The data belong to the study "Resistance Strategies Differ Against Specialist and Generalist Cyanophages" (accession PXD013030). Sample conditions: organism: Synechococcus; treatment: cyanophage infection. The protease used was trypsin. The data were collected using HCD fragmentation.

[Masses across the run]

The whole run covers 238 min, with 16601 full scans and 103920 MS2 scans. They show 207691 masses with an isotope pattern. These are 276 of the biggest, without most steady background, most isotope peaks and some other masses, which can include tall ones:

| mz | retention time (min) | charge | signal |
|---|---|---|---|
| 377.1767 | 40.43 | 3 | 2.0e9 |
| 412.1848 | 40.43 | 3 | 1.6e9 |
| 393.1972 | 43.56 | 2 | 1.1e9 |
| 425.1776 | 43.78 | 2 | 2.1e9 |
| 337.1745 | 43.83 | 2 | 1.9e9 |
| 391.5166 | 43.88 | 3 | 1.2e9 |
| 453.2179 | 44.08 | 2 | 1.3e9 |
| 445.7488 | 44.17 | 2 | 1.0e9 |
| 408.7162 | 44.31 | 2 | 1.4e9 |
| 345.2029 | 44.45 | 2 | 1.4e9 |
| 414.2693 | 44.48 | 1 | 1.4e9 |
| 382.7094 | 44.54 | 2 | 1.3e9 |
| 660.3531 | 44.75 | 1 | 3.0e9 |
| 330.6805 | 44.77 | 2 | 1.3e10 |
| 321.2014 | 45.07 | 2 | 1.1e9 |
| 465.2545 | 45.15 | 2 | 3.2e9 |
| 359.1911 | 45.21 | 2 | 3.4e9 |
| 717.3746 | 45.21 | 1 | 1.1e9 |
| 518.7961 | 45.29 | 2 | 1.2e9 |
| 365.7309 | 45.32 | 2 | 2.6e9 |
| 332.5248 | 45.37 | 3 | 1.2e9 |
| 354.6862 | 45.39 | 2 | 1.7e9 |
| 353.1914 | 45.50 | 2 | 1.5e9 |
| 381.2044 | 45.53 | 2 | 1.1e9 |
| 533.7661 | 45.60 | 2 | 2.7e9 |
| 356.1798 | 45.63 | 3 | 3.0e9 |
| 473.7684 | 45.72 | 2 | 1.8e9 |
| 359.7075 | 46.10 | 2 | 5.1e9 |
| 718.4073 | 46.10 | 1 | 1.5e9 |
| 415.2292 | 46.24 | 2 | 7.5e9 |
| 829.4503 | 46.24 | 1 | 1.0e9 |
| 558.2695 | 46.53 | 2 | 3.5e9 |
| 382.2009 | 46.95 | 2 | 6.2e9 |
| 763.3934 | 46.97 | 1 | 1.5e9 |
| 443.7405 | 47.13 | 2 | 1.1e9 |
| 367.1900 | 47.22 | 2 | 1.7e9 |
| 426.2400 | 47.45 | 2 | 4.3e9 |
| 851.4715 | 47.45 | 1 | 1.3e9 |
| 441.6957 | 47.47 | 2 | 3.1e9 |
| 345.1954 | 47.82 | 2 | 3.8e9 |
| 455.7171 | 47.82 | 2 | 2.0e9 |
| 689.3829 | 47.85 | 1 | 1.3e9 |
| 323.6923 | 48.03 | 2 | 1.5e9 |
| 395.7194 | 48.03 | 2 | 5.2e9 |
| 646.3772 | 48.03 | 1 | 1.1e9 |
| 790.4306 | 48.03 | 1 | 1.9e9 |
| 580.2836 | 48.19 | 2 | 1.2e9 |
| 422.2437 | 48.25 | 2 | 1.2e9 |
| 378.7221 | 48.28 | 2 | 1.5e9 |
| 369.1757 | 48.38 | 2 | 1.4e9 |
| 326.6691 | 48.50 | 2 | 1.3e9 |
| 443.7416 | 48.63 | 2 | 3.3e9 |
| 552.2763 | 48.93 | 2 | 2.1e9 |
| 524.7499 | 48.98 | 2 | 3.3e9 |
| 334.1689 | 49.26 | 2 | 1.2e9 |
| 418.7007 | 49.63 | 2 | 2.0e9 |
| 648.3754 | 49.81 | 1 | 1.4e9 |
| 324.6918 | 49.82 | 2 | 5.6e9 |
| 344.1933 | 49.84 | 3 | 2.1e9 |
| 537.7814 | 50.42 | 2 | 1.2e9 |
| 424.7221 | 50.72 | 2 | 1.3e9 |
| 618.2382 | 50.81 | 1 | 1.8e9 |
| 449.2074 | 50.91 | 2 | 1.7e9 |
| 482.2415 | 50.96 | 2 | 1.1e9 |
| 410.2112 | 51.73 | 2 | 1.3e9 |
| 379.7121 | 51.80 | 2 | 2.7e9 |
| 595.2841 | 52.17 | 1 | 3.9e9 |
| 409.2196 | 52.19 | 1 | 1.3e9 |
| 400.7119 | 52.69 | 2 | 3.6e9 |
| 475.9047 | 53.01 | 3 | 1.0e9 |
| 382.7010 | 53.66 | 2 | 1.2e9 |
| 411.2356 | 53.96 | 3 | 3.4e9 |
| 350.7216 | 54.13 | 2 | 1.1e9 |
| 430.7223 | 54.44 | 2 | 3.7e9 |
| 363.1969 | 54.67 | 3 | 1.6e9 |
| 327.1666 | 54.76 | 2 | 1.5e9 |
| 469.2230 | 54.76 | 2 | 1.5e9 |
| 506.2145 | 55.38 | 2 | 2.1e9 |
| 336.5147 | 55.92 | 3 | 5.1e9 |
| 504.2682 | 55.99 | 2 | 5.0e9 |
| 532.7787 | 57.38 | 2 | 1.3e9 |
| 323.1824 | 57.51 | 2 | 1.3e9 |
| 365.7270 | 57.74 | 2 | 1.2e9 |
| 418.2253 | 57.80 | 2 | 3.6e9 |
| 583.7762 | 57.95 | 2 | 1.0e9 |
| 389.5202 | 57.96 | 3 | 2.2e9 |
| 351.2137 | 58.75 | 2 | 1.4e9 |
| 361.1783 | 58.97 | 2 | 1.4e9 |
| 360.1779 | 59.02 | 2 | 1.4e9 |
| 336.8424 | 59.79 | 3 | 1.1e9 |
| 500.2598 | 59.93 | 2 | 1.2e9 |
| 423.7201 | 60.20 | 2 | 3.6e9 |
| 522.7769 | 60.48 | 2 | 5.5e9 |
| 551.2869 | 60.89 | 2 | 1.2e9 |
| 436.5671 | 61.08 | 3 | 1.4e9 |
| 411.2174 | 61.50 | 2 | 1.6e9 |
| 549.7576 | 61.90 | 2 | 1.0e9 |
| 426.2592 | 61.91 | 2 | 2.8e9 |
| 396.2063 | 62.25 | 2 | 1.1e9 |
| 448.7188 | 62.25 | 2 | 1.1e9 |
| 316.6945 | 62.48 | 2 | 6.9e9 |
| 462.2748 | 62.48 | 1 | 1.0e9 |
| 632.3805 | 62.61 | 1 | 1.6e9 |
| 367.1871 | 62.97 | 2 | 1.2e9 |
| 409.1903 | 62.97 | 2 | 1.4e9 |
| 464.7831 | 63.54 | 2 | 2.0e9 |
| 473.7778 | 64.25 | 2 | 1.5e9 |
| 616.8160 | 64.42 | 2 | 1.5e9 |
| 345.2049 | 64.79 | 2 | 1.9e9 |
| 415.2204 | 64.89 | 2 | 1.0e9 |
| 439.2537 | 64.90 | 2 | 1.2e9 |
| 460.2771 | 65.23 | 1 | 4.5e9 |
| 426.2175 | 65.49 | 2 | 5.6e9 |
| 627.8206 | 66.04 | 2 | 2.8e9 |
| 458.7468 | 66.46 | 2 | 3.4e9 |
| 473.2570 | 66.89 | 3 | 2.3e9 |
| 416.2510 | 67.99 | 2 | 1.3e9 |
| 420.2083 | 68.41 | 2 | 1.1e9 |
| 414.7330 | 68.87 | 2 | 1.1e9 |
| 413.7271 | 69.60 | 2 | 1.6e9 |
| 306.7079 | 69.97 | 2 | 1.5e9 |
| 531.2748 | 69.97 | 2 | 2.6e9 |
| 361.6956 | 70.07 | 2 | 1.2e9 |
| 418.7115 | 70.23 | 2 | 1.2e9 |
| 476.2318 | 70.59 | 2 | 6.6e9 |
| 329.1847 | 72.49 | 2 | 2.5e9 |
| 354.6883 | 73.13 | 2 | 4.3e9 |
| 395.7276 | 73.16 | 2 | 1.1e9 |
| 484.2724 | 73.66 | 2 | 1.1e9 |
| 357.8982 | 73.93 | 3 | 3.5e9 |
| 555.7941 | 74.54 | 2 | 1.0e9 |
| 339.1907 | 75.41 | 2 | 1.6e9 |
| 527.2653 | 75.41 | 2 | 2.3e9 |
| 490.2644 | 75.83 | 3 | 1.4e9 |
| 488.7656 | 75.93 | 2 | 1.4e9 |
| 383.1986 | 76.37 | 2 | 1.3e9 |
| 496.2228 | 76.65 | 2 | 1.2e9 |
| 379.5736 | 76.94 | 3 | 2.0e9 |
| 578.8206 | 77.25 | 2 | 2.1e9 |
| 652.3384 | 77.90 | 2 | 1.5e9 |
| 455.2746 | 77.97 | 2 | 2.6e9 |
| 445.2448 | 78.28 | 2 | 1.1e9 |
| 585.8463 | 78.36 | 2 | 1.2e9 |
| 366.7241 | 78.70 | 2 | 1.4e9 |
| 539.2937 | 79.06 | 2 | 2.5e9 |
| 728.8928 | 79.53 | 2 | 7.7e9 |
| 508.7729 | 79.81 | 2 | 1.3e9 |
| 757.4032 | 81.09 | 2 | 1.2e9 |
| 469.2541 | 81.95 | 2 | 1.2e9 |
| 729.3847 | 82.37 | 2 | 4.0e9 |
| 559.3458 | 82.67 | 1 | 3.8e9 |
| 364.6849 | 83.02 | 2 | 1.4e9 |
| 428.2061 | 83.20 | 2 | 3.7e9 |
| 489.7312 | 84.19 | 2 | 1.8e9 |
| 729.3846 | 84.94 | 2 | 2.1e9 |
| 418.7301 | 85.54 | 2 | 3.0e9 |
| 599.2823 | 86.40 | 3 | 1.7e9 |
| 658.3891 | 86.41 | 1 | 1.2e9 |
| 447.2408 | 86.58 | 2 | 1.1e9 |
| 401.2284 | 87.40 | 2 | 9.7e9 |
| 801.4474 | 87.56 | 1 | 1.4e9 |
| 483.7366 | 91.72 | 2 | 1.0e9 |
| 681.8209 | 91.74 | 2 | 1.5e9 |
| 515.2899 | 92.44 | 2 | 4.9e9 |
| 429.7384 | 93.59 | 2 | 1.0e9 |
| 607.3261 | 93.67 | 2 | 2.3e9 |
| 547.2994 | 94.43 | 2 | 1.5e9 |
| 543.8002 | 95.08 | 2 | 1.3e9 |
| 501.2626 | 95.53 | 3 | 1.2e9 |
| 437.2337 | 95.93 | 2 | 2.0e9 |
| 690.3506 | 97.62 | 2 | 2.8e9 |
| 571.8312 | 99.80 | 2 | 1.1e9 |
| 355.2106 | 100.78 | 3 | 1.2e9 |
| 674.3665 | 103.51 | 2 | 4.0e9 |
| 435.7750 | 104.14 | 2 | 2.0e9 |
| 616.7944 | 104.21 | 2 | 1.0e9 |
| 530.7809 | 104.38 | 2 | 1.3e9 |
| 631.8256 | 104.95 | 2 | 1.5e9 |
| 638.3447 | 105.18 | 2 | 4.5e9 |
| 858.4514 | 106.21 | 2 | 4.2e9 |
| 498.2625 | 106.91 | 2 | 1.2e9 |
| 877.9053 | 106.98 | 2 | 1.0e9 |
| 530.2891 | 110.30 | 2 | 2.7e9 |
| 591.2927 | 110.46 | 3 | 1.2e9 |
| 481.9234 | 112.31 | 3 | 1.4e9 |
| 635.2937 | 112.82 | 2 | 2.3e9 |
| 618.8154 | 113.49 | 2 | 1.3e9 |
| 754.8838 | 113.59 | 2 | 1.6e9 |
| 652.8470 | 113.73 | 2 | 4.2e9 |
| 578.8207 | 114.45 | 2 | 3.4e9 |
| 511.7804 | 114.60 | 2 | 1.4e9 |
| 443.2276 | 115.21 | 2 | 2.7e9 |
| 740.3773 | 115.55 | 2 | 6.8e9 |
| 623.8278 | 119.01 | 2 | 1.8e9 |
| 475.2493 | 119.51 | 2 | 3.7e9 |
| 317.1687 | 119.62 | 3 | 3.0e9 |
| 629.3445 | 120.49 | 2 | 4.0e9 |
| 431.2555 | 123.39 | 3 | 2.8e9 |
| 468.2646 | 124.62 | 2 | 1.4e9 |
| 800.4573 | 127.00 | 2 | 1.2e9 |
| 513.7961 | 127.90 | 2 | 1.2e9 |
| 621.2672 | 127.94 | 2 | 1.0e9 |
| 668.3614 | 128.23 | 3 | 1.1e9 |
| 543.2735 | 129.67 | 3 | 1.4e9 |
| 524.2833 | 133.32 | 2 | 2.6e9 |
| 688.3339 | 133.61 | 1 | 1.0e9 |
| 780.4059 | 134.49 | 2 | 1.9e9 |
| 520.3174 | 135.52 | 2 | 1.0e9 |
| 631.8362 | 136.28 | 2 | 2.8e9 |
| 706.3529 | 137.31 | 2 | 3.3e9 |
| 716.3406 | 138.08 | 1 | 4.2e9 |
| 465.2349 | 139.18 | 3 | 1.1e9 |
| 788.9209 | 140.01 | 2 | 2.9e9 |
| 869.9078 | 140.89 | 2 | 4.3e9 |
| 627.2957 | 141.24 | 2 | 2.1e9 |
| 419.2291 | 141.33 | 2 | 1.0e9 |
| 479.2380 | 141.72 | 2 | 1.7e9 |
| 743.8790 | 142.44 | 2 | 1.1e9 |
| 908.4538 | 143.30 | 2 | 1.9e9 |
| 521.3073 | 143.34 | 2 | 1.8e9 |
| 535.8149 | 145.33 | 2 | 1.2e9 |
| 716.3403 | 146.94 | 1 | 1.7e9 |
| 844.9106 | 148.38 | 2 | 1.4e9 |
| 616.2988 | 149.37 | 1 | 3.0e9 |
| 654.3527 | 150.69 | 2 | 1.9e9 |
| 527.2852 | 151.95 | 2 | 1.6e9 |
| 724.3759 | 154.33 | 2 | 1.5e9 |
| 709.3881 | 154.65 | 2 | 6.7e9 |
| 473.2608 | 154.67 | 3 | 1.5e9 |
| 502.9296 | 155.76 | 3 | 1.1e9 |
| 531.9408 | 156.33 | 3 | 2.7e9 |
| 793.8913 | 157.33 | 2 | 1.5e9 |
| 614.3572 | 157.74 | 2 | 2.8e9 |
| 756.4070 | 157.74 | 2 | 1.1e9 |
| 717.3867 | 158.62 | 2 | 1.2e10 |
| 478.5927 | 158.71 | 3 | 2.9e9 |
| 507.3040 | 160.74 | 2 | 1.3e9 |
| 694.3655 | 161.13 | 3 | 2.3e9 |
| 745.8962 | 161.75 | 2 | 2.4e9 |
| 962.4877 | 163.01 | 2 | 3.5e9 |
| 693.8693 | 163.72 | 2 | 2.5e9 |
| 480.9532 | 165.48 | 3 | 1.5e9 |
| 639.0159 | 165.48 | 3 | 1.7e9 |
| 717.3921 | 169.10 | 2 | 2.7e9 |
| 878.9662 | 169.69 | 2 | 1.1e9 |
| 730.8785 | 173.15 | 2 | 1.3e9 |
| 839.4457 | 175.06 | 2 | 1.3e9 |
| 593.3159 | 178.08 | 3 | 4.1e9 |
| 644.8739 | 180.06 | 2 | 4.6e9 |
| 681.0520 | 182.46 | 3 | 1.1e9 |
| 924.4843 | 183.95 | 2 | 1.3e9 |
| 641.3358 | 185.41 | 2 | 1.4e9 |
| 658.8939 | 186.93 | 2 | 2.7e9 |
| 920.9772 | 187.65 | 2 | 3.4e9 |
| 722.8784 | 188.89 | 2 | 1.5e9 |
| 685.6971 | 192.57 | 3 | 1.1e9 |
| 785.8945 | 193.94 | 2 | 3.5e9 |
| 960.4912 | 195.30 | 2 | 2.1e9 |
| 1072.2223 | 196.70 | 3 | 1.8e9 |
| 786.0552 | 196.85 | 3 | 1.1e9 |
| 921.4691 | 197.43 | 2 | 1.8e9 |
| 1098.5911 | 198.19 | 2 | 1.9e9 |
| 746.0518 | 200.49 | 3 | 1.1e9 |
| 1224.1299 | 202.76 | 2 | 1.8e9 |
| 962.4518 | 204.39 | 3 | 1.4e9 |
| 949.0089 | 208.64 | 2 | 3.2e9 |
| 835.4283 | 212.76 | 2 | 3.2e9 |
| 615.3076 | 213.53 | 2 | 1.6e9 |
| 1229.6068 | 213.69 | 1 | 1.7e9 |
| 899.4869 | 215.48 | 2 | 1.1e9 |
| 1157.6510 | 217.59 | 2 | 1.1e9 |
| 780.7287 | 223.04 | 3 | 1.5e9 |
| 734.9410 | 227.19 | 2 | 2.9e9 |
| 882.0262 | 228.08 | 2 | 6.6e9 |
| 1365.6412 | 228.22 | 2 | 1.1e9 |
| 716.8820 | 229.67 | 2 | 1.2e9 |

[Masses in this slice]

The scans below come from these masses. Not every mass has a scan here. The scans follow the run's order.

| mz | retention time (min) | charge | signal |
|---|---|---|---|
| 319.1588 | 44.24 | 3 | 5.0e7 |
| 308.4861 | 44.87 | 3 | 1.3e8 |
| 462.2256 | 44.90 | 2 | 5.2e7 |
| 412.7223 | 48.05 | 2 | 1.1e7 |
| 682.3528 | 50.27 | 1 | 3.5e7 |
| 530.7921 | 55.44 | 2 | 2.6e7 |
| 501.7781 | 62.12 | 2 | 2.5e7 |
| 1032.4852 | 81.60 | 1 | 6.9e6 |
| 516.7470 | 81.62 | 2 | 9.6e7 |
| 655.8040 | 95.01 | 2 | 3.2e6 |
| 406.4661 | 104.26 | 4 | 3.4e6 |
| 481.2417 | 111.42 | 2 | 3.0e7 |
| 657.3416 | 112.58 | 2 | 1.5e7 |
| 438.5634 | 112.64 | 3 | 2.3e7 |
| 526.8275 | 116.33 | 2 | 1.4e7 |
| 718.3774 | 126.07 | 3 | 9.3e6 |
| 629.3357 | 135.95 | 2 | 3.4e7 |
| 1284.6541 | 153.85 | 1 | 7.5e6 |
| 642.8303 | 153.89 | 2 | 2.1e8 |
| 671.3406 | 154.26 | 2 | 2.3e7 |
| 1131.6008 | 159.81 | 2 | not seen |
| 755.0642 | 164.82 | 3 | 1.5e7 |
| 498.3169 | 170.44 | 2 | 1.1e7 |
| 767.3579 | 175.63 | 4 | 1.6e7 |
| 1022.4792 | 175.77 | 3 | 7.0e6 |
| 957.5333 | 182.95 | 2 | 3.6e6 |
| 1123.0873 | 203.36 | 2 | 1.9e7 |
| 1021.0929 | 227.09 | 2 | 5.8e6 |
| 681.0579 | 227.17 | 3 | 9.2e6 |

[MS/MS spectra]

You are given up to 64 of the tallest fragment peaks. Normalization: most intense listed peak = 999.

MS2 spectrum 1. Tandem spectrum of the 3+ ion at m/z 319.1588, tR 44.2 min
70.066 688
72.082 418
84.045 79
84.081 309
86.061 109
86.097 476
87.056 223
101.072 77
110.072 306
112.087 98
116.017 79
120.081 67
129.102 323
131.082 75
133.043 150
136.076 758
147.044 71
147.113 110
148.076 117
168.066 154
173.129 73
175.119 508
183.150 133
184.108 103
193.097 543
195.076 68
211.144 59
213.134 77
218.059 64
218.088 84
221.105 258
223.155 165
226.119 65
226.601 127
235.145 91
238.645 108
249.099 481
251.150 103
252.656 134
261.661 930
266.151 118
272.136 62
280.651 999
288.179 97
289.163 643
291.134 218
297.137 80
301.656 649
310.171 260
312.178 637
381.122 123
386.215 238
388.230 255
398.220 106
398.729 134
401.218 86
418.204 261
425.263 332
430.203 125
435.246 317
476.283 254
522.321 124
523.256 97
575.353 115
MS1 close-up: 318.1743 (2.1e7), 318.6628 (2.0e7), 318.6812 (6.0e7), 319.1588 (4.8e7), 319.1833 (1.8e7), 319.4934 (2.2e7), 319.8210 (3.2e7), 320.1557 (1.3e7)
Peptide matches:
- C(cam)GYVSNKK [40%]
Fragment annotation: imm(V) 72.082; imm(K-NH3) 84.081; imm(N) 87.056; y1-H2O 129.102; a1 133.043; imm(Y) 136.076; y1 147.113; b2 218.059; y4^2 238.645; y5^2 288.179; b3 381.122; y7^2 398.220; y4 476.283; y5 575.353

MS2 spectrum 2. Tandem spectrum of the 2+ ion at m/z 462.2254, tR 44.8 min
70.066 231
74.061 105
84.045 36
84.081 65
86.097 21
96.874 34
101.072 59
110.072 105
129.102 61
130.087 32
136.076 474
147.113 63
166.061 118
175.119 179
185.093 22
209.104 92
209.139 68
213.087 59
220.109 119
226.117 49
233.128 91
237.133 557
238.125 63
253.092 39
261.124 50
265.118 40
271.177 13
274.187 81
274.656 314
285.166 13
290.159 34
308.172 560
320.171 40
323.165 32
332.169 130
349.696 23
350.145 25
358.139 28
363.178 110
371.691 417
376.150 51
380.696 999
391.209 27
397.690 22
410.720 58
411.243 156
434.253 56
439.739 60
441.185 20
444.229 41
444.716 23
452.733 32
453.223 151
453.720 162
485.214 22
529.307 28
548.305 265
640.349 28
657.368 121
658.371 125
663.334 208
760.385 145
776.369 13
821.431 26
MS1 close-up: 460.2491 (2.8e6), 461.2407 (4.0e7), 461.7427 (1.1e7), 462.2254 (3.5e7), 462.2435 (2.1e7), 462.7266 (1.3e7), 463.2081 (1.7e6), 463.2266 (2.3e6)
Peptide matches:
- YPDHHVR [90%]
Fragment annotation: imm(P) 70.066; imm(H) 110.072; imm(Y) 136.076; y1 175.119; internal-PD-CO 185.093; internal-HV-CO 209.139; internal-PD 213.087; a2 233.128; internal-HV 237.133; internal-DH 253.092; b2 261.124; y2 274.187; y4^2 274.656; y5-H2O^2 323.165; y5^2 332.169; internal-PDH 350.145; b3-H2O 358.139; y6-H2O^2 371.691; b3 376.150; y6^2 380.696; y3 411.243; precursor-H2O^2 453.223; precursor-H2O^2 M+1 453.720; y4 548.305; y5 663.334; y6 760.385

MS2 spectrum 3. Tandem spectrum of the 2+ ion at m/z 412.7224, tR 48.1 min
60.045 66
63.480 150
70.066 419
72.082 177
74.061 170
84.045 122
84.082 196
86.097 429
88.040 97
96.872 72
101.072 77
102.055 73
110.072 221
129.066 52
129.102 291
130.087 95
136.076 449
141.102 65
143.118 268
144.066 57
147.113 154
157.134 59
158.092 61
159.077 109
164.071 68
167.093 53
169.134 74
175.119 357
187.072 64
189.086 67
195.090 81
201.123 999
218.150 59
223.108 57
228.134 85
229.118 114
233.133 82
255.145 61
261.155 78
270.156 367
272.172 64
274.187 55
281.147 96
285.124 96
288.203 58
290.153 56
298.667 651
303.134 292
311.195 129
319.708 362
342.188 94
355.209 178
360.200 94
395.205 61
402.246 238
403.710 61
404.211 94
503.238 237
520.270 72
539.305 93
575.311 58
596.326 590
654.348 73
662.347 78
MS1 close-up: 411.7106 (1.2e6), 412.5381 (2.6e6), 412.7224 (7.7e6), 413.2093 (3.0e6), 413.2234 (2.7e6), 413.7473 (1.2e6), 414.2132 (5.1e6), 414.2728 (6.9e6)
Peptide matches:
- DIGHQVR [99%]
Fragment annotation: imm(V) 72.082; imm(Q-NH3) 84.045; imm(L/I) 86.097; a1 88.040; imm(Q) 101.072; imm(H) 110.072; y1-NH3 158.092; y1 175.119; a2 201.123; internal-QV 228.134; b2 229.118; y4^2 270.156; y2 274.187; y5-NH3^2 290.153; y5^2 298.667; y6^2 355.209; y3 402.246; precursor-NH3^2 404.211; y4 539.305; y5 596.326

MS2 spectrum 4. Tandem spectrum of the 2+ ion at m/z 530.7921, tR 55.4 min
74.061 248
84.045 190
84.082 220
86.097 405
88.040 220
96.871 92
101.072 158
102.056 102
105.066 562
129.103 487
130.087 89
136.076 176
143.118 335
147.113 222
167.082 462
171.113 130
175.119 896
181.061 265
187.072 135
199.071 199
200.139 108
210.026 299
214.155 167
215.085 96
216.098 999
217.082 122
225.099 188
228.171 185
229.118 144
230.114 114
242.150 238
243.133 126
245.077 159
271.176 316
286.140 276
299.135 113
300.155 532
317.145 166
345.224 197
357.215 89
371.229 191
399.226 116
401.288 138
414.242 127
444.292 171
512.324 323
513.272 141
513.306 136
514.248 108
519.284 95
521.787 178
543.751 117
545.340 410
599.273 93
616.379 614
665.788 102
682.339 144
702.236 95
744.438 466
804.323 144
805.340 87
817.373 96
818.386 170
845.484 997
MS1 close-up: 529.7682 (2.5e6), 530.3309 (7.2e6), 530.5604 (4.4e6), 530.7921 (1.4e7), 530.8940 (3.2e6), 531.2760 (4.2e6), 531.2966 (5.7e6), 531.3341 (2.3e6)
Peptide matches:
- SQTQATVAVR [99%]
Fragment annotation: imm(T) 74.061; imm(Q-NH3) 84.045; imm(Q) 101.072; y1 175.119; b2-NH3 199.071; b2 216.098; b3-H2O 299.135; b3 317.145; y3 345.224; internal-TVAV 371.229; y8-H2O^2 414.242; y4 444.292; precursor-H2O^2 521.787; y5 545.340; b6-H2O 599.273; y6 616.379; y7 744.438; y8 845.484

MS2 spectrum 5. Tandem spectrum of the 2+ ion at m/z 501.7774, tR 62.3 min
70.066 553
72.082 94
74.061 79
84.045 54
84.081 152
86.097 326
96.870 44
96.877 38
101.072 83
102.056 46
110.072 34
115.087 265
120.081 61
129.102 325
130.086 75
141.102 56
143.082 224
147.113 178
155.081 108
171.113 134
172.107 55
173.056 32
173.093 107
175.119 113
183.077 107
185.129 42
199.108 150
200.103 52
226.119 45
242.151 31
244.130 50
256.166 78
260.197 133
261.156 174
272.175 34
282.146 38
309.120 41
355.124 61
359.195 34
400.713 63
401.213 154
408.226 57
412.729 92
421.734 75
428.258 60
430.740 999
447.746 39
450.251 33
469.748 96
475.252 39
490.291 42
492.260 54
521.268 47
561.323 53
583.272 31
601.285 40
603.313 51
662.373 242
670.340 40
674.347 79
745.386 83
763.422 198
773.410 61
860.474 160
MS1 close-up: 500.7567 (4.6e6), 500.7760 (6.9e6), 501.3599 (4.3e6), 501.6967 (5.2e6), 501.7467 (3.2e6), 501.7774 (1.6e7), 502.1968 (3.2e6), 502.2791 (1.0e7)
Peptide matches:
- AAPTTATELK [99%]
Fragment annotation: imm(P) 70.066; imm(T) 74.061; imm(E-H2O) 84.045; imm(K-NH3) 84.081; imm(L/I) 86.097; imm(E) 102.056; a2 115.087; y1-H2O 129.102; y1-NH3 130.086; b2 143.082; y1 147.113; internal-TA-H2O 155.081; internal-PT-CO 171.113; internal-TA 173.093; internal-PT 199.108; y2 260.197; y8-H2O^2 421.734; y8^2 430.740; y4 490.291; y5 561.323; internal-PTTATE 601.285; y6 662.373; y7 763.422; y8 860.474

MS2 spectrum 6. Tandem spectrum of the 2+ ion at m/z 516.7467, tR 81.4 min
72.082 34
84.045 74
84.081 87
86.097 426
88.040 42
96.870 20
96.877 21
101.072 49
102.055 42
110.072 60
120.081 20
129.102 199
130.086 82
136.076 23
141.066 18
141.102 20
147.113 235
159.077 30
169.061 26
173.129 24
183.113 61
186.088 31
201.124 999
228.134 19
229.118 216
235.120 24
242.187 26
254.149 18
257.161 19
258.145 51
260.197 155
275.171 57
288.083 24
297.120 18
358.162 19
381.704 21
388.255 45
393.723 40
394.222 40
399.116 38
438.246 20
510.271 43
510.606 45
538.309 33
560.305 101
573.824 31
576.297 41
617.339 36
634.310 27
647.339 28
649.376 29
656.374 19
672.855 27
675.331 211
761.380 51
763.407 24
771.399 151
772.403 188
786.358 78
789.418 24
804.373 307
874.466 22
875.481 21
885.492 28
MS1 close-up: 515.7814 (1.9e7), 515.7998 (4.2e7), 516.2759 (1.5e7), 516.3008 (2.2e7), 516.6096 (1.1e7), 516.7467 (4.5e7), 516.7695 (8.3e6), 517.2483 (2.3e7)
Peptide matches:
- DLEDGDLQK [99%]
Fragment annotation: imm(E-H2O) 84.045; imm(K-NH3) 84.081; imm(L/I) 86.097; a1 88.040; imm(Q) 101.072; imm(E) 102.055; y1-H2O 129.102; y1-NH3 130.086; y1 147.113; a2 201.124; b2 229.118; y2-H2O 257.161; y2-NH3 258.145; y2 275.171; internal-DGD 288.083; b3 358.162; y3 388.255; y5 560.305; y6 675.331; y7-H2O 786.358; y7 804.373

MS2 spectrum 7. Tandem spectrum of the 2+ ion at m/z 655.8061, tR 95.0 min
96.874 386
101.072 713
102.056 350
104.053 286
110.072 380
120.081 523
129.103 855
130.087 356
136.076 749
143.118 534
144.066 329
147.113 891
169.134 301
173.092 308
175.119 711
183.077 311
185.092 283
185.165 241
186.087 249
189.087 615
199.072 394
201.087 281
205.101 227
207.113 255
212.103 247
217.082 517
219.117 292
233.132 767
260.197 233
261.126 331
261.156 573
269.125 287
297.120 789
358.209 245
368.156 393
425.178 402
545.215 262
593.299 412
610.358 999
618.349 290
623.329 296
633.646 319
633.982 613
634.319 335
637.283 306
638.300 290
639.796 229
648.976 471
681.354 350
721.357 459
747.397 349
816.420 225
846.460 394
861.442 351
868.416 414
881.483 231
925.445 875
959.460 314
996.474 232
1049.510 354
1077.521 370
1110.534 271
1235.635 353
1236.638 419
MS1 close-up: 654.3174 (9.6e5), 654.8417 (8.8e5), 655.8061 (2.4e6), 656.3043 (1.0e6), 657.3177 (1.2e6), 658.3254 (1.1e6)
Peptide matches:
- EAGGAGFQDAM(ox)LK [99%]
Fragment annotation: imm(Q) 101.072; a1 102.056; imm(M) 104.053; imm(F) 120.081; y1-H2O 129.103; y1-NH3 130.087; y1 147.113; a2 173.092; b2-H2O 183.077; internal-AGG 186.087; b2 201.087; y2 260.197; b4-H2O 297.120; b5-H2O 368.156; b6-H2O 425.178; y5 593.299; y6 721.357; y8-CH4SO 861.442; y7 868.416; y8 925.445; y9 996.474; y11 1110.534

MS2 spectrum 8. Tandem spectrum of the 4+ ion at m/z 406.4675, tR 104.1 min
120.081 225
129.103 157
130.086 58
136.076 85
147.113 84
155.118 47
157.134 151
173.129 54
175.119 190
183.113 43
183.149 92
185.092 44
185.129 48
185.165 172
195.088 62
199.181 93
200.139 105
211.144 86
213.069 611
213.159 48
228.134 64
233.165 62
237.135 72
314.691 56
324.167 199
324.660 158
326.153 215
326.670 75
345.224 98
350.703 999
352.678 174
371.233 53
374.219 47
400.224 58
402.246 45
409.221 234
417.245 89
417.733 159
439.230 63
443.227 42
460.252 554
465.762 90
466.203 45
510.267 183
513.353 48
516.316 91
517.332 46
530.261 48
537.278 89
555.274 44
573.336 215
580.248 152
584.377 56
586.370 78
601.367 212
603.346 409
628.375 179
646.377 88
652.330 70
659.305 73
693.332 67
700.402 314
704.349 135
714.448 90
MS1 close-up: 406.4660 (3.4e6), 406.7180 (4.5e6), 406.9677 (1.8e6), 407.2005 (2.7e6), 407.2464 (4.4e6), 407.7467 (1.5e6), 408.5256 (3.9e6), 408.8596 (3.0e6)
Peptide matches:
- VHGN(deam)GNLLIGHAYTR [90%]
Fragment annotation: imm(Y) 136.076; y1 175.119; b2 237.135; y5^2 324.167; y6^2 352.678; y7^2 409.221; y3 439.230; b9^2 460.252; y8^2 465.762; b5 466.203; y4 510.267; b6 580.248; b7 693.332; y6 704.349

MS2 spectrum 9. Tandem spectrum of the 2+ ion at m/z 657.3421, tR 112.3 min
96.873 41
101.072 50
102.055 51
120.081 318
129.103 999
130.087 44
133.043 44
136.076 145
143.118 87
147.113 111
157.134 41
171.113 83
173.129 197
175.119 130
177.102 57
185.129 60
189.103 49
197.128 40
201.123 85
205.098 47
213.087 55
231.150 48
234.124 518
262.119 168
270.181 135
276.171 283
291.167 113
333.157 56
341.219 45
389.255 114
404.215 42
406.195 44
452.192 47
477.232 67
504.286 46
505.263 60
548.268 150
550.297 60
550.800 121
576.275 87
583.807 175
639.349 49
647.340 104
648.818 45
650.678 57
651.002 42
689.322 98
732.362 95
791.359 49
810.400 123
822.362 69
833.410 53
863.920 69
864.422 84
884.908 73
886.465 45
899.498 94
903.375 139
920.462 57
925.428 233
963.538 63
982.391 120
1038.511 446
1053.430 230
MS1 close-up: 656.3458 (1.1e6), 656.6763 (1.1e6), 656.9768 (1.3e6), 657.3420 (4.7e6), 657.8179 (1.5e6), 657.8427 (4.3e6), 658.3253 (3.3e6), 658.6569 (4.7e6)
Peptide matches:
- FKLDYVAADGSK [99%]
Fragment annotation: imm(F) 120.081; y1-H2O 129.103; y1-NH3 130.087; imm(Y) 136.076; y1 147.113; b2 276.171; y3 291.167; b3 389.255; y4 406.195; y5 477.232; b4 504.286; y6 548.268; y11^2 583.807; y7 647.340; y8 810.400; y9 925.428; y10 1038.511

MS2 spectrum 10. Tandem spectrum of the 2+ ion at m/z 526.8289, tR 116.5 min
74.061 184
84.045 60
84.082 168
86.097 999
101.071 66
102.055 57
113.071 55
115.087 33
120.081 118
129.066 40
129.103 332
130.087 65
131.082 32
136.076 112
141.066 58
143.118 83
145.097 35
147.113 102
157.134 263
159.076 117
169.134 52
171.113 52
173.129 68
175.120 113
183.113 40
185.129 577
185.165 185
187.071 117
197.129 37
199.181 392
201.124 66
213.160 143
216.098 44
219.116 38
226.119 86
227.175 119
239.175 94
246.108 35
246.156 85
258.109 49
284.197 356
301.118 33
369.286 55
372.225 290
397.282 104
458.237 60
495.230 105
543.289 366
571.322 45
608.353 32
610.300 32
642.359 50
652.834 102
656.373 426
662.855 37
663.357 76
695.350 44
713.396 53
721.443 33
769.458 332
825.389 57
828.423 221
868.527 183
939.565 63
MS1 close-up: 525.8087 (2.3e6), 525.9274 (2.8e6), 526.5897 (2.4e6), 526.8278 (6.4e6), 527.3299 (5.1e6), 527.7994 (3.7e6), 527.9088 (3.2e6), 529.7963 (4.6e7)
Peptide matches:
- LAVLLGNPQK [99%]
Fragment annotation: imm(Q-NH3) 84.045; imm(K-NH3) 84.082; imm(L/I) 86.097; imm(Q) 101.071; y1-H2O 129.103; y1-NH3 130.087; internal-AV-CO 143.118; y1 147.113; a2 157.134; internal-AV 171.113; b2 185.129; internal-VL-CO 185.165; internal-VL 213.160; internal-PQ 226.119; b3 284.197; a4 369.286; y3 372.225; b4 397.282; y5 543.289; y6 656.373; y7 769.458; y8 868.527; y9 939.565
Probably co-isolated: LIDAALPDAR, charge 2, m/z 527.80; its peaks: y1 175.120; b2 227.175; y2 246.156; y4 458.237; y5 571.322; y6 642.359; y7 713.396; y8 828.423

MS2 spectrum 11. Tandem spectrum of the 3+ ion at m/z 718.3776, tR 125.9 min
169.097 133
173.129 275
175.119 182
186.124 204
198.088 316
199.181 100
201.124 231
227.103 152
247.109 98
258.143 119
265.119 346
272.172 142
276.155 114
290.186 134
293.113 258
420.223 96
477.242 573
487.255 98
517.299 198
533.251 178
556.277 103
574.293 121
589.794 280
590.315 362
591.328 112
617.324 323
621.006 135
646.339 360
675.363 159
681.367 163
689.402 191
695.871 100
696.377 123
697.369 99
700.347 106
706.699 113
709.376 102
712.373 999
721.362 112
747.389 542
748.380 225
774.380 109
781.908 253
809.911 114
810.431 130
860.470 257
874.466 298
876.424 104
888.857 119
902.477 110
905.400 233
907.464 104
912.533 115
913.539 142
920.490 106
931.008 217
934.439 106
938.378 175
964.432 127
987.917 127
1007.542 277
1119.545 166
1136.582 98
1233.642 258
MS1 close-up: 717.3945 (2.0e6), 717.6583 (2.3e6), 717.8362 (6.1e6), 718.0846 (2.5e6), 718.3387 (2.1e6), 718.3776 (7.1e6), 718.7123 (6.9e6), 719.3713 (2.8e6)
Peptide matches:
- EYLK(cam)SNKPEFITEIQEK [75%]
Fragment annotation: internal-PE 227.103; y2-H2O 258.143; a2 265.119; y2 276.155; b2 293.113; internal-PEFI 487.255; y4 517.299; b4-NH3 574.293; y10^2 617.324; y15^3 621.006; y5 646.339; y16^3 675.363; y11^2 681.367; precursor-H2O^3 712.373; y6 747.389; b6-H2O 774.380; y13^2 781.908; b13-H2O^2 809.911; y7 860.470; y14^2 874.466; b7-H2O 902.477; b7 920.490; y15^2 931.008; y8 1007.542; y9-NH3 1119.545; y9 1136.582; y10 1233.642

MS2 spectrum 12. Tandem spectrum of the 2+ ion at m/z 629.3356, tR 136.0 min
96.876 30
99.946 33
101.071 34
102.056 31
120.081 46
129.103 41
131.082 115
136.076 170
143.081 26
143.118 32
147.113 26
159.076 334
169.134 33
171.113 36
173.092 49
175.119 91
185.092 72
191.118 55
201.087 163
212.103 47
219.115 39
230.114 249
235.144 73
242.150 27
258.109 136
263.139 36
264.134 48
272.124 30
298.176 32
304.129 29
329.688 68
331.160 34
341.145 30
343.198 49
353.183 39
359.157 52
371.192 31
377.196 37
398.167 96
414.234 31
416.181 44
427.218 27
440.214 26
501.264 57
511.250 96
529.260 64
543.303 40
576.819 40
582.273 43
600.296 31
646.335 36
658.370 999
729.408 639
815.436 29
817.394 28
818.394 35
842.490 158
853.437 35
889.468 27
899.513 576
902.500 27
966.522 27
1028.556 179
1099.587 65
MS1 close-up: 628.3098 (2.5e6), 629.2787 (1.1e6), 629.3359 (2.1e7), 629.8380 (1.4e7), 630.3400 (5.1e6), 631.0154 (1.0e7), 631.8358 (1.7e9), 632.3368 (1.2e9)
Peptide matches:
- SAAEGLAPALMAR [99%]
Fragment annotation: imm(E) 102.056; a2 131.082; internal-AA 143.081; internal-GL-CO 143.118; b2 159.076; internal-GL 171.113; internal-AE-CO 173.092; y1 175.119; internal-AE 201.087; b3-H2O 212.103; b3 230.114; internal-GLA 242.150; internal-AEG 258.109; internal-AAE 272.124; y6^2 329.688; a4 331.160; b4-H2O 341.145; b4 359.157; internal-AEGL 371.192; y3 377.196; b5-H2O 398.167; b5 416.181; a6 501.264; b6-H2O 511.250; b6 529.260; y12-H2O^2 576.819; b7 600.296; y6 658.370; y7 729.408; y8 842.490; y9 899.513; y10 1028.556; y11 1099.587

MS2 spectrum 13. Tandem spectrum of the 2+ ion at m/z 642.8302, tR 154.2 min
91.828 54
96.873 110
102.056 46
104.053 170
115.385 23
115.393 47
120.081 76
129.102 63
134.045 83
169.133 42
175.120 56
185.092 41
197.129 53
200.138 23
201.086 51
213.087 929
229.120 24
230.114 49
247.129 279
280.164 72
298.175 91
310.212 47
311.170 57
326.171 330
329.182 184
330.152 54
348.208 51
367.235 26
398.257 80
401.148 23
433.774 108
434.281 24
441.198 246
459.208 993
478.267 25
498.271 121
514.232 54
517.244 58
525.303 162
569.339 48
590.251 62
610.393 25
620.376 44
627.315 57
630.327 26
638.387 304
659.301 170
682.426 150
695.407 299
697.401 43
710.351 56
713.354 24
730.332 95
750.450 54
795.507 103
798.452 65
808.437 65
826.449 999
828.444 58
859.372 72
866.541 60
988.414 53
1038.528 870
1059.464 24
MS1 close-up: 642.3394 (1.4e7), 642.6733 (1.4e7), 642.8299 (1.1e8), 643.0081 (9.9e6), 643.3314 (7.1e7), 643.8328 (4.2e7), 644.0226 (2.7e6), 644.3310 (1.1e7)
Peptide matches:
- KAEPVLGMPDLD [99%]
Fragment annotation: imm(E) 102.056; imm(M) 104.053; y1 134.045; internal-PV-CO 169.133; internal-PD-CO 185.092; internal-PV 197.129; b2 200.138; internal-AE 201.086; internal-PD 213.087; y2-H2O 229.120; y2 247.129; internal-PVL 310.212; b3-H2O 311.170; internal-EPV 326.171; b3 329.182; b7^2 348.208; internal-PVLG 367.235; internal-GMPD 401.148; y4-H2O 441.198; y4 459.208; internal-PVLGM 498.271; b5 525.303; y5 590.251; a6 610.393; b6-H2O 620.376; b6 638.387; b7 695.407; a8 798.452; b8-H2O 808.437; b8 826.449; b10 1038.528

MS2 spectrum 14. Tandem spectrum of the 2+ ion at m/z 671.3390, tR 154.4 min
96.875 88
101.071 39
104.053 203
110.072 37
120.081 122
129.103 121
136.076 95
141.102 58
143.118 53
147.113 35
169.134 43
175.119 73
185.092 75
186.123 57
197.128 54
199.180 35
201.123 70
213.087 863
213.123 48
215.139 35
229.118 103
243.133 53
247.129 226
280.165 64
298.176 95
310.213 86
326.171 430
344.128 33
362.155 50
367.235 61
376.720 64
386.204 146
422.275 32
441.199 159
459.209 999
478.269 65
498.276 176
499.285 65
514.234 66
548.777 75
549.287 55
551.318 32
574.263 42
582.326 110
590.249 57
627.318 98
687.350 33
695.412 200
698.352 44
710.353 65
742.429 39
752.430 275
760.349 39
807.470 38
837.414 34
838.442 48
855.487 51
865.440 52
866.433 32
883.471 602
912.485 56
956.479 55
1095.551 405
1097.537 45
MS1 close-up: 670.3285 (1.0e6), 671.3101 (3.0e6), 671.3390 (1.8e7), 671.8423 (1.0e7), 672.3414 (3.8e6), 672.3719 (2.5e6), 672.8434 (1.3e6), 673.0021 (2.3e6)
Peptide matches:
- K(cam)AEPVLGMPDLD [40%]
- (cam)-KAEPVLGMPDLD [25%]
- KAE(cam)PVLGMPDLD [20%]
These differ only in where the modification sits.
Fragment annotation for the first candidate: imm(M) 104.053; internal-PV-CO 169.134; internal-PD-CO 185.092; internal-PV 197.128; internal-PD 213.087; y2-H2O 229.118; y2 247.129; internal-PVL 310.213; internal-EPV 326.171; internal-MPD 344.128; y3 362.155; internal-PVLG 367.235; b7^2 376.720; b3 386.204; y4-H2O 441.199; y4 459.209; internal-PVLGM 498.276; b5 582.326; y5 590.249; b6 695.412; b7 752.430; y7 760.349; b8 883.471; y9 956.479; b10 1095.551

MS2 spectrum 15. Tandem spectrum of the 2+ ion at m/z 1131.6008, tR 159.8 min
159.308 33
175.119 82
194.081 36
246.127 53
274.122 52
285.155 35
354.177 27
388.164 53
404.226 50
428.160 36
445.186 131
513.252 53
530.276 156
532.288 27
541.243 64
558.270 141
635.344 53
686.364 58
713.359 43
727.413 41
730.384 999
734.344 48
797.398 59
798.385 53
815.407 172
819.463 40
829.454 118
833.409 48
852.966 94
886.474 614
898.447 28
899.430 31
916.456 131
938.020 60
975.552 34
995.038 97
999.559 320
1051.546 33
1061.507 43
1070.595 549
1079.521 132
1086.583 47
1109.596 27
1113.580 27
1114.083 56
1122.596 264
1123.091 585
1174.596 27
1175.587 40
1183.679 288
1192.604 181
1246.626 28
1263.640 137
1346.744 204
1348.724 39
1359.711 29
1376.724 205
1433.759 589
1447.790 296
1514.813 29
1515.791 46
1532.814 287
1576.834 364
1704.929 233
Peptide matches:
- C(cam)LNGLKETYIALGVPTQSAAR [99%]
Fragment annotation: y1 175.119; a2 246.127; b2 274.122; internal-LNG 285.155; b3 388.164; y4 404.226; b4-NH3 428.160; b4 445.186; a5 530.276; y5 532.288; b5-NH3 541.243; b5 558.270; b6 686.364; y7-NH3 713.359; y7 730.384; b7-H2O 797.398; b7-NH3 798.385; b7 815.407; y8 829.454; y16^2 852.966; y9 886.474; b8-H2O 898.447; b8-NH3 899.430; b8 916.456; y18^2 938.020; y19^2 995.038; y10 999.559; b9-H2O 1061.507; y11 1070.595; b9 1079.521; precursor-H2O^2 1122.596; precursor-NH3^2 1123.091; b10-H2O 1174.596; y12 1183.679; b10 1192.604; b11 1263.640; y13 1346.744; a12 1348.724; b12 1376.724; y14 1447.790; b14-H2O 1514.813; b14-NH3 1515.791; b14 1532.814; y15 1576.834; y16 1704.929

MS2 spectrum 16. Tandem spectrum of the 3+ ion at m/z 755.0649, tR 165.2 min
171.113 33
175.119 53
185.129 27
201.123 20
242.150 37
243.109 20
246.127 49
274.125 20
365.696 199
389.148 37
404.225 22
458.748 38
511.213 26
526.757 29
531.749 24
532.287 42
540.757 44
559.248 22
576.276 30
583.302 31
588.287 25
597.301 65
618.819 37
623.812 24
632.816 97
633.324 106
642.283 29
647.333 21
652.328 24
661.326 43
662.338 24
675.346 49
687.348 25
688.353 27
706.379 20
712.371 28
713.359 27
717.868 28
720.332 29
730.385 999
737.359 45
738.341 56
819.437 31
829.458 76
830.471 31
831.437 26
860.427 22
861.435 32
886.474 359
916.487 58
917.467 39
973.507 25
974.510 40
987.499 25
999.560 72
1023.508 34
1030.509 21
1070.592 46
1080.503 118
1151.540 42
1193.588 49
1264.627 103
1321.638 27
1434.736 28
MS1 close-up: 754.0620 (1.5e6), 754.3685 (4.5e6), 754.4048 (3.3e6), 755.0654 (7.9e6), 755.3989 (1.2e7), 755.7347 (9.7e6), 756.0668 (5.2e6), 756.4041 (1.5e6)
Compared with scan 15, the neutral mass is about 0.99 Da heavier. Shared peaks include scan 15's y1, y4, y5, y7, y8, y9, y10 and y11. Shifted by that mass: scan 15's b3 to 389.148, b5 to 559.248, b6 to 687.348, b9 to 1080.503, b10 to 1193.588.
Peptide matches:
- C(cam)LN(deam)GLKETYIALGVPTQSAAR [98%]
Fragment annotation: internal-GL 171.113; y1 175.119; internal-IA 185.129; internal-ALG 242.150; a2 246.127; b2 274.125; y7^2 365.696; b3 389.148; y4 404.225; b9-H2O^2 531.749; y5 532.287; b9^2 540.757; b5 559.248; b10-H2O^2 588.287; b10^2 597.301; b11-H2O^2 623.812; b11^2 632.816; y6 633.324; b6 687.348; y7-H2O 712.371; y7-NH3 713.359; b13^2 717.868; y7 730.385; y8 829.458; y9 886.474; y10 999.560; y11 1070.592; b9 1080.503; b10 1193.588; b11 1264.627; b13 1434.736

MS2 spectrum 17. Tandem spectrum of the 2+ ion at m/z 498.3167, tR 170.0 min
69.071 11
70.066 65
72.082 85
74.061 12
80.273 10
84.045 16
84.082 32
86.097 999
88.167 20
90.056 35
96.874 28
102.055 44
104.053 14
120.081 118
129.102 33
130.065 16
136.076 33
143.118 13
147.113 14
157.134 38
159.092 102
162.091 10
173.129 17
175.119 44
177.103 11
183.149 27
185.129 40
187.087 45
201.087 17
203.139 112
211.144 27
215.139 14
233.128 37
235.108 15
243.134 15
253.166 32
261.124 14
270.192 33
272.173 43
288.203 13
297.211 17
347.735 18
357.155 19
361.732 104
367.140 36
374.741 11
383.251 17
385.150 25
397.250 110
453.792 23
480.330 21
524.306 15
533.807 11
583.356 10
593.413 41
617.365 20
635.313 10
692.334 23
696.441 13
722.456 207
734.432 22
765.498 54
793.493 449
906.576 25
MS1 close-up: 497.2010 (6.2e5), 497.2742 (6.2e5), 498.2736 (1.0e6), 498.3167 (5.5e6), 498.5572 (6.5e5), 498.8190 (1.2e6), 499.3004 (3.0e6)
Peptide matches:
- LRPLLEALA [95%]
Fragment annotation: imm(P) 70.066; imm(E-H2O) 84.045; imm(L/I) 86.097; y1 90.056; imm(E) 102.055; internal-PL-CO 183.149; y2-H2O 185.129; internal-EA 201.087; y2 203.139; internal-PL 211.144; internal-LE-CO 215.139; internal-LE 243.134; b2-NH3 253.166; b2 270.192; b5-H2O^2 288.203; b5^2 297.211; b6^2 361.732; b7^2 397.250; b8^2 453.792; b4 480.330; internal-PLLEA 524.306; b5 593.413; b6 722.456; a7 765.498; b7 793.493; b8 906.576

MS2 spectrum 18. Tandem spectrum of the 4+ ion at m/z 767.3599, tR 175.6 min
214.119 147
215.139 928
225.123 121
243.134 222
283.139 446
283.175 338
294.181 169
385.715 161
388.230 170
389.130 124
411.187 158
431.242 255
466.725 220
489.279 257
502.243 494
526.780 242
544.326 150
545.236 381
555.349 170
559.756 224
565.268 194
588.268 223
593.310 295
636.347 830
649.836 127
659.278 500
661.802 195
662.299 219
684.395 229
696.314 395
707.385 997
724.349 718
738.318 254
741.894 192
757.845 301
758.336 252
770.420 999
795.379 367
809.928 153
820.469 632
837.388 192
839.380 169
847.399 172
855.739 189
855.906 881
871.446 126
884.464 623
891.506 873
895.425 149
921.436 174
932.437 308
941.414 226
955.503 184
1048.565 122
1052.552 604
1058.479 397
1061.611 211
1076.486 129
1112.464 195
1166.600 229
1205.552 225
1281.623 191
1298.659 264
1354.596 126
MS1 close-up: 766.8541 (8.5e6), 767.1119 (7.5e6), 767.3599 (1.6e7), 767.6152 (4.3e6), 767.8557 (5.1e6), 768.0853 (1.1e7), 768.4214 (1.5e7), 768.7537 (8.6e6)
Peptide matches:
- EIADSDPGKYFMPGQFDNPANPEIHFK picked at isotope +2 [99%]
Fragment annotation: a2 215.139; b2-H2O 225.123; b2 243.134; internal-PGQ 283.139; internal-PGK 283.175; y2 294.181; y6^2 385.715; internal-ADSD 389.130; b4-H2O 411.187; y3 431.242; y9^2 526.780; y4 544.326; internal-PGQFD 545.236; internal-PGKYF 593.310; internal-PGQFDN 659.278; internal-PGKYFM 724.349; y6 770.420; y15-NH3^2 847.399; y7 884.464; y16^2 921.436; y8 955.503; y9 1052.552; b10-H2O 1058.479; b10 1076.486; y10 1166.600; b11-H2O 1205.552; y11 1281.623; b12 1354.596

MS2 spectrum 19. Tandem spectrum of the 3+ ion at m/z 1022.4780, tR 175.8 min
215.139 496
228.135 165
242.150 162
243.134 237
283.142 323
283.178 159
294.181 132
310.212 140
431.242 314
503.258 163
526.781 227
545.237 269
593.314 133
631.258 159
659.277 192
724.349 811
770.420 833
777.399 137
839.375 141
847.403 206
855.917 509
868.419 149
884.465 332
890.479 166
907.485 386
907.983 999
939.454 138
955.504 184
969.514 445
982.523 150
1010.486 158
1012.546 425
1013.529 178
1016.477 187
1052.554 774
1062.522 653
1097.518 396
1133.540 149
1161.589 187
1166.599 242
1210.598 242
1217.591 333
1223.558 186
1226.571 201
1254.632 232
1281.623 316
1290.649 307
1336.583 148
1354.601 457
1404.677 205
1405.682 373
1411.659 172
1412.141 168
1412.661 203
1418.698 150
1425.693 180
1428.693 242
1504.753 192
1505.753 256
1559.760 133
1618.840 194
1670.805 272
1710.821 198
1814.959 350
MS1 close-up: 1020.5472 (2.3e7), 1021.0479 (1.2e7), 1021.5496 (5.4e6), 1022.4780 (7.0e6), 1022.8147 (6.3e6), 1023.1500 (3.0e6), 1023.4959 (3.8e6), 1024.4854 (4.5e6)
Peptide matches:
- EIADSDPGKYFMPGQFDNPANPEIHFK picked at isotope +1 [99%]
Fragment annotation: a2 215.139; b2 243.134; internal-PGQ 283.142; internal-PGK 283.178; y2 294.181; y3 431.242; y9^2 526.781; internal-PGQFD 545.237; b6 631.258; internal-PGQFDN 659.277; internal-PGKYFM 724.349; y6 770.420; y15-NH3^2 847.403; y15^2 855.917; y7 884.465; y8 955.504; precursor-NH3^3 1016.477; y9 1052.554; y10 1166.599; y21^2 1217.591; b11 1223.558; y11 1281.623; b12-H2O 1336.583; b12 1354.601; y25^2 1411.659; y12 1428.693; y15 1710.821

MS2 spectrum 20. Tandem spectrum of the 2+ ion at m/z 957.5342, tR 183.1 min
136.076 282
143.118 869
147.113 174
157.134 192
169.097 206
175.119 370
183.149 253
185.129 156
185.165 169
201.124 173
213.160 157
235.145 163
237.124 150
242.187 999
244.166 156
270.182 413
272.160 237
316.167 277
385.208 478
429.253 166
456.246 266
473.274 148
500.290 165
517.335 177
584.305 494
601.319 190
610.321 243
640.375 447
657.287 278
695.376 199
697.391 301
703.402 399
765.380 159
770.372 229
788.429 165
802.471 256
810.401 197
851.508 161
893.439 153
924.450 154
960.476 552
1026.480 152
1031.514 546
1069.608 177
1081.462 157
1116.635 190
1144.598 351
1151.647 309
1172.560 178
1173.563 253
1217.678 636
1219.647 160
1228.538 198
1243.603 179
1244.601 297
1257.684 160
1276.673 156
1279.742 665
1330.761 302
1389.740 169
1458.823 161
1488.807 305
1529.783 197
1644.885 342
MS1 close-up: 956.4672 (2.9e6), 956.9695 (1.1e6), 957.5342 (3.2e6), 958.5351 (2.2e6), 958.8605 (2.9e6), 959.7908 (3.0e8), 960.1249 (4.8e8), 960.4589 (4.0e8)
Peptide matches:
- (cam)-LVDAQITNSIVGEGSILK [70%]
Fragment annotation: a1 143.118; y1 147.113; a2 242.187; b2 270.182; b3 385.208; b4 456.246; y5 517.335; b5 584.305; b6 697.391; y7 703.402; y8 802.471; y11 1116.635; y12 1217.678; y13 1330.761; y14 1458.823; y16 1644.885

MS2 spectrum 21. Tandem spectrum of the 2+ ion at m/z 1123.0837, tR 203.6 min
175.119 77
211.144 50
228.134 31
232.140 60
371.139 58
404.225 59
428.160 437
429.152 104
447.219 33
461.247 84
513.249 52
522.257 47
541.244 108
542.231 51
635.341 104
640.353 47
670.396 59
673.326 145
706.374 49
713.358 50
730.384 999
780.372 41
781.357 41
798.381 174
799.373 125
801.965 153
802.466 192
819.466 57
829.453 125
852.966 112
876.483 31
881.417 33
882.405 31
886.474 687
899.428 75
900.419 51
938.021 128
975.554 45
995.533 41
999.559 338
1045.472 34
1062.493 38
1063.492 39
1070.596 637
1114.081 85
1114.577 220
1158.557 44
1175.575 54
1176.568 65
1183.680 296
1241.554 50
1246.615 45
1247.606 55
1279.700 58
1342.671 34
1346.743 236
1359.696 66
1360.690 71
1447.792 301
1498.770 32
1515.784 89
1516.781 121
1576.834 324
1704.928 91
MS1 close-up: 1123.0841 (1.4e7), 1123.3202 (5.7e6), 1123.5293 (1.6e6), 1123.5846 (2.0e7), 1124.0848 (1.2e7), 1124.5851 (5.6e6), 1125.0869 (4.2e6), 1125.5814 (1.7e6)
Compared with scan 15, the neutral mass is about 17.03 Da lighter. Shared peaks include scan 15's y11, y12, y13, y14, y15, y16, y16^2 and y18^2. Shifted by that mass: that scan's b3 to 371.139, b4 to 428.160, b5 to 541.244, b7 to 798.381, b8 to 899.428.
Peptide matches:
- C(pyrocam)LNGLKETYIALGVPTQSAAR [70%]
Fragment annotation: y1 175.119; internal-LN 228.134; b3 371.139; y4 404.225; b4 428.160; a5 513.249; internal-KETY 522.257; b5 541.244; y7-NH3 713.358; y7 730.384; b7-H2O 780.372; b7-NH3 781.357; b7 798.381; y8 829.453; y16^2 852.966; b8-H2O 881.417; b8-NH3 882.405; y9 886.474; b8 899.428; y18^2 938.021; y10 999.559; b9-NH3 1045.472; b9 1062.493; b9 M+1 1063.492; y11 1070.596; precursor-H2O^2 1114.081; precursor-NH3^2 1114.577; b10-NH3 1158.557; b10 1175.575; y12 1183.680; b11 1246.615; b12-NH3 1342.671; y13 1346.743; b12 1359.696; b12 M+1 1360.690; y14 1447.792; b14-NH3 1498.770; b14 1515.784; b14 M+1 1516.781; y15 1576.834; y16 1704.928

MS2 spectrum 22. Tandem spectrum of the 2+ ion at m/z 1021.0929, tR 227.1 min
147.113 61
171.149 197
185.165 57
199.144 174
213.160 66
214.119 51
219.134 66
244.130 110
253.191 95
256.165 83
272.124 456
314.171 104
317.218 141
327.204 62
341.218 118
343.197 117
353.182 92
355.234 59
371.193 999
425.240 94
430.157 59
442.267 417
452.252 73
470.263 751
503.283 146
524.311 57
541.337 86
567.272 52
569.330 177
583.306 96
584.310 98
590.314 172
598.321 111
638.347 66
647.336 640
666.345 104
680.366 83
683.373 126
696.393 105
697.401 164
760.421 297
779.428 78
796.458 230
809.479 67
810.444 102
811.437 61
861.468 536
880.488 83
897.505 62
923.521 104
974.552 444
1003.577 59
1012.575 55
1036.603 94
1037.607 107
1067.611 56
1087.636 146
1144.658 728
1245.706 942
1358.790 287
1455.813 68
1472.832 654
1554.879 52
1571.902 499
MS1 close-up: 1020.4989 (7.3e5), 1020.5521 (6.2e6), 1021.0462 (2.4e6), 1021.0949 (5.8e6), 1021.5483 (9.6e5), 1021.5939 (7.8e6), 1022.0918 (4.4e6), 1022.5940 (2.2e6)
Peptide matches:
- VVDGVVNLTGLLTLGSGEGLK [90%]
Fragment annotation: y1 147.113; a2 171.149; b2 199.144; internal-VN 214.119; internal-GVV 256.165; internal-VDG 272.124; b3 314.171; y3 317.218; internal-VNL 327.204; a4 343.197; b4-H2O 353.182; b4 371.193; a5 442.267; b5-H2O 452.252; b5 470.263; y5 503.283; a6 541.337; b6 569.330; y6 590.314; y7 647.336; b7-NH3 666.345; b7 683.373; y8 760.421; b8-NH3 779.428; b8 796.458; y9 861.468; b9 897.505; y10 974.552; precursor-NH3^2 1012.575; b11 1067.611; y11 1087.636; y12 1144.658; y13 1245.706; y14 1358.790; y15-NH3 1455.813; y15 1472.832; y16-NH3 1554.879; y16 1571.902

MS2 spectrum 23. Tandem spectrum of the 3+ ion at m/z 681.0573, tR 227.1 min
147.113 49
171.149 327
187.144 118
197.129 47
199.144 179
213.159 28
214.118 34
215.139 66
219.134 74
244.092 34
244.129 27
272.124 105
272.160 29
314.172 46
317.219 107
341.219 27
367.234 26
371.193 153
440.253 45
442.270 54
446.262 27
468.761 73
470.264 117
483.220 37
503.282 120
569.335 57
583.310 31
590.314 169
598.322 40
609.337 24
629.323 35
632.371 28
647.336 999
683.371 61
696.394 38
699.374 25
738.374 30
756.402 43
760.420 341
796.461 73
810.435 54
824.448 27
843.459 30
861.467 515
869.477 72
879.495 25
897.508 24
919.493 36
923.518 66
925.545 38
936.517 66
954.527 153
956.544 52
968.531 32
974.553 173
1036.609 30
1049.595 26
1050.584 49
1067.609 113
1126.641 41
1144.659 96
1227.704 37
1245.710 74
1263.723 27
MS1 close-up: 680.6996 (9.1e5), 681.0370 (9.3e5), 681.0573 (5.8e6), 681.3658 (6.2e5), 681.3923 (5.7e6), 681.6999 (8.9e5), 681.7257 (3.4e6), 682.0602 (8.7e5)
The same neutral mass as scan 22, in a different charge state and at about the same time. The peaks in common include that scan's y5, y6, y7, y8, y9, y10, y12 and y13.
Peptide matches:
- VVDGVVNLTGLLTLGSGEGLK [99%]
Fragment annotation: y1 147.113; a2 171.149; internal-LT-CO 187.144; internal-LT-H2O 197.129; b2 199.144; internal-VN 214.118; internal-LT 215.139; internal-GEG 244.092; internal-VDG 272.124; internal-LTG 272.160; b3 314.172; y3 317.219; b4 371.193; a5 442.270; y4 446.262; b5 470.264; y5 503.282; b6 569.335; y6 590.314; y7-H2O 629.323; y7 647.336; b7 683.371; y8 760.420; b8 796.461; y9-H2O 843.459; y9 861.467; b9-H2O 879.495; b9 897.508; b10-H2O 936.517; b10 954.527; y10-H2O 956.544; y10 974.553; b11-H2O 1049.595; b11-NH3 1050.584; b11 1067.609; y12-H2O 1126.641; y12 1144.659; y13-H2O 1227.704; y13 1245.710; b13-H2O 1263.723

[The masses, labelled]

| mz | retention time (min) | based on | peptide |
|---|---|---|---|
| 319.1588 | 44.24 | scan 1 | C(cam)GYVSNKK (only a guess) |
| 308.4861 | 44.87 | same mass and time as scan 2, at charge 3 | YPDHHVR |
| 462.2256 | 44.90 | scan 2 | YPDHHVR |
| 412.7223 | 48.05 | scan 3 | DIGHQVR |
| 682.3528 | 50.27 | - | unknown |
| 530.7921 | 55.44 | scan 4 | SQTQATVAVR |
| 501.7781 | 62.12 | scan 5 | AAPTTATELK |
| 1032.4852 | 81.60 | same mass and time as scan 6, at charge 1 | DLEDGDLQK |
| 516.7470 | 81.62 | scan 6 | DLEDGDLQK |
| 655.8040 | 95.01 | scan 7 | EAGGAGFQDAM(ox)LK |
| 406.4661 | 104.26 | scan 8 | VHGN(deam)GNLLIGHAYTR |
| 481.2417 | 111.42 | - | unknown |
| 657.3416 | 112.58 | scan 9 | FKLDYVAADGSK |
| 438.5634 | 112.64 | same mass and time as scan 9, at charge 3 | FKLDYVAADGSK |
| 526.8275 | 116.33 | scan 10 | LAVLLGNPQK |
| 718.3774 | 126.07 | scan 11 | EYLK(cam)SNKPEFITEIQEK (uncertain) |
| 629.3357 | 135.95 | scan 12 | SAAEGLAPALMAR |
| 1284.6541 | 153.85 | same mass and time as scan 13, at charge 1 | KAEPVLGMPDLD |
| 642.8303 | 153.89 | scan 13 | KAEPVLGMPDLD |
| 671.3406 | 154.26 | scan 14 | K(cam)AEPVLGMPDLD (site uncertain) |
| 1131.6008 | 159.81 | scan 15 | C(cam)LNGLKETYIALGVPTQSAAR |
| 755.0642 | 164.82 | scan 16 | C(cam)LN(deam)GLKETYIALGVPTQSAAR |
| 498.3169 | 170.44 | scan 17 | LRPLLEALA |
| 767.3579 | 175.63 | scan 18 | EIADSDPGKYFMPGQFDNPANPEIHFK picked at isotope +2 |
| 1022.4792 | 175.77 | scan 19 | EIADSDPGKYFMPGQFDNPANPEIHFK picked at isotope +1 |
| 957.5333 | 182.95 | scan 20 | (cam)-LVDAQITNSIVGEGSILK (uncertain) |
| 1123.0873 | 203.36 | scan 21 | C(pyrocam)LNGLKETYIALGVPTQSAAR (uncertain) |
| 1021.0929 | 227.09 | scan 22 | VVDGVVNLTGLLTLGSGEGLK |
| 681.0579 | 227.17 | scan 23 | VVDGVVNLTGLLTLGSGEGLK |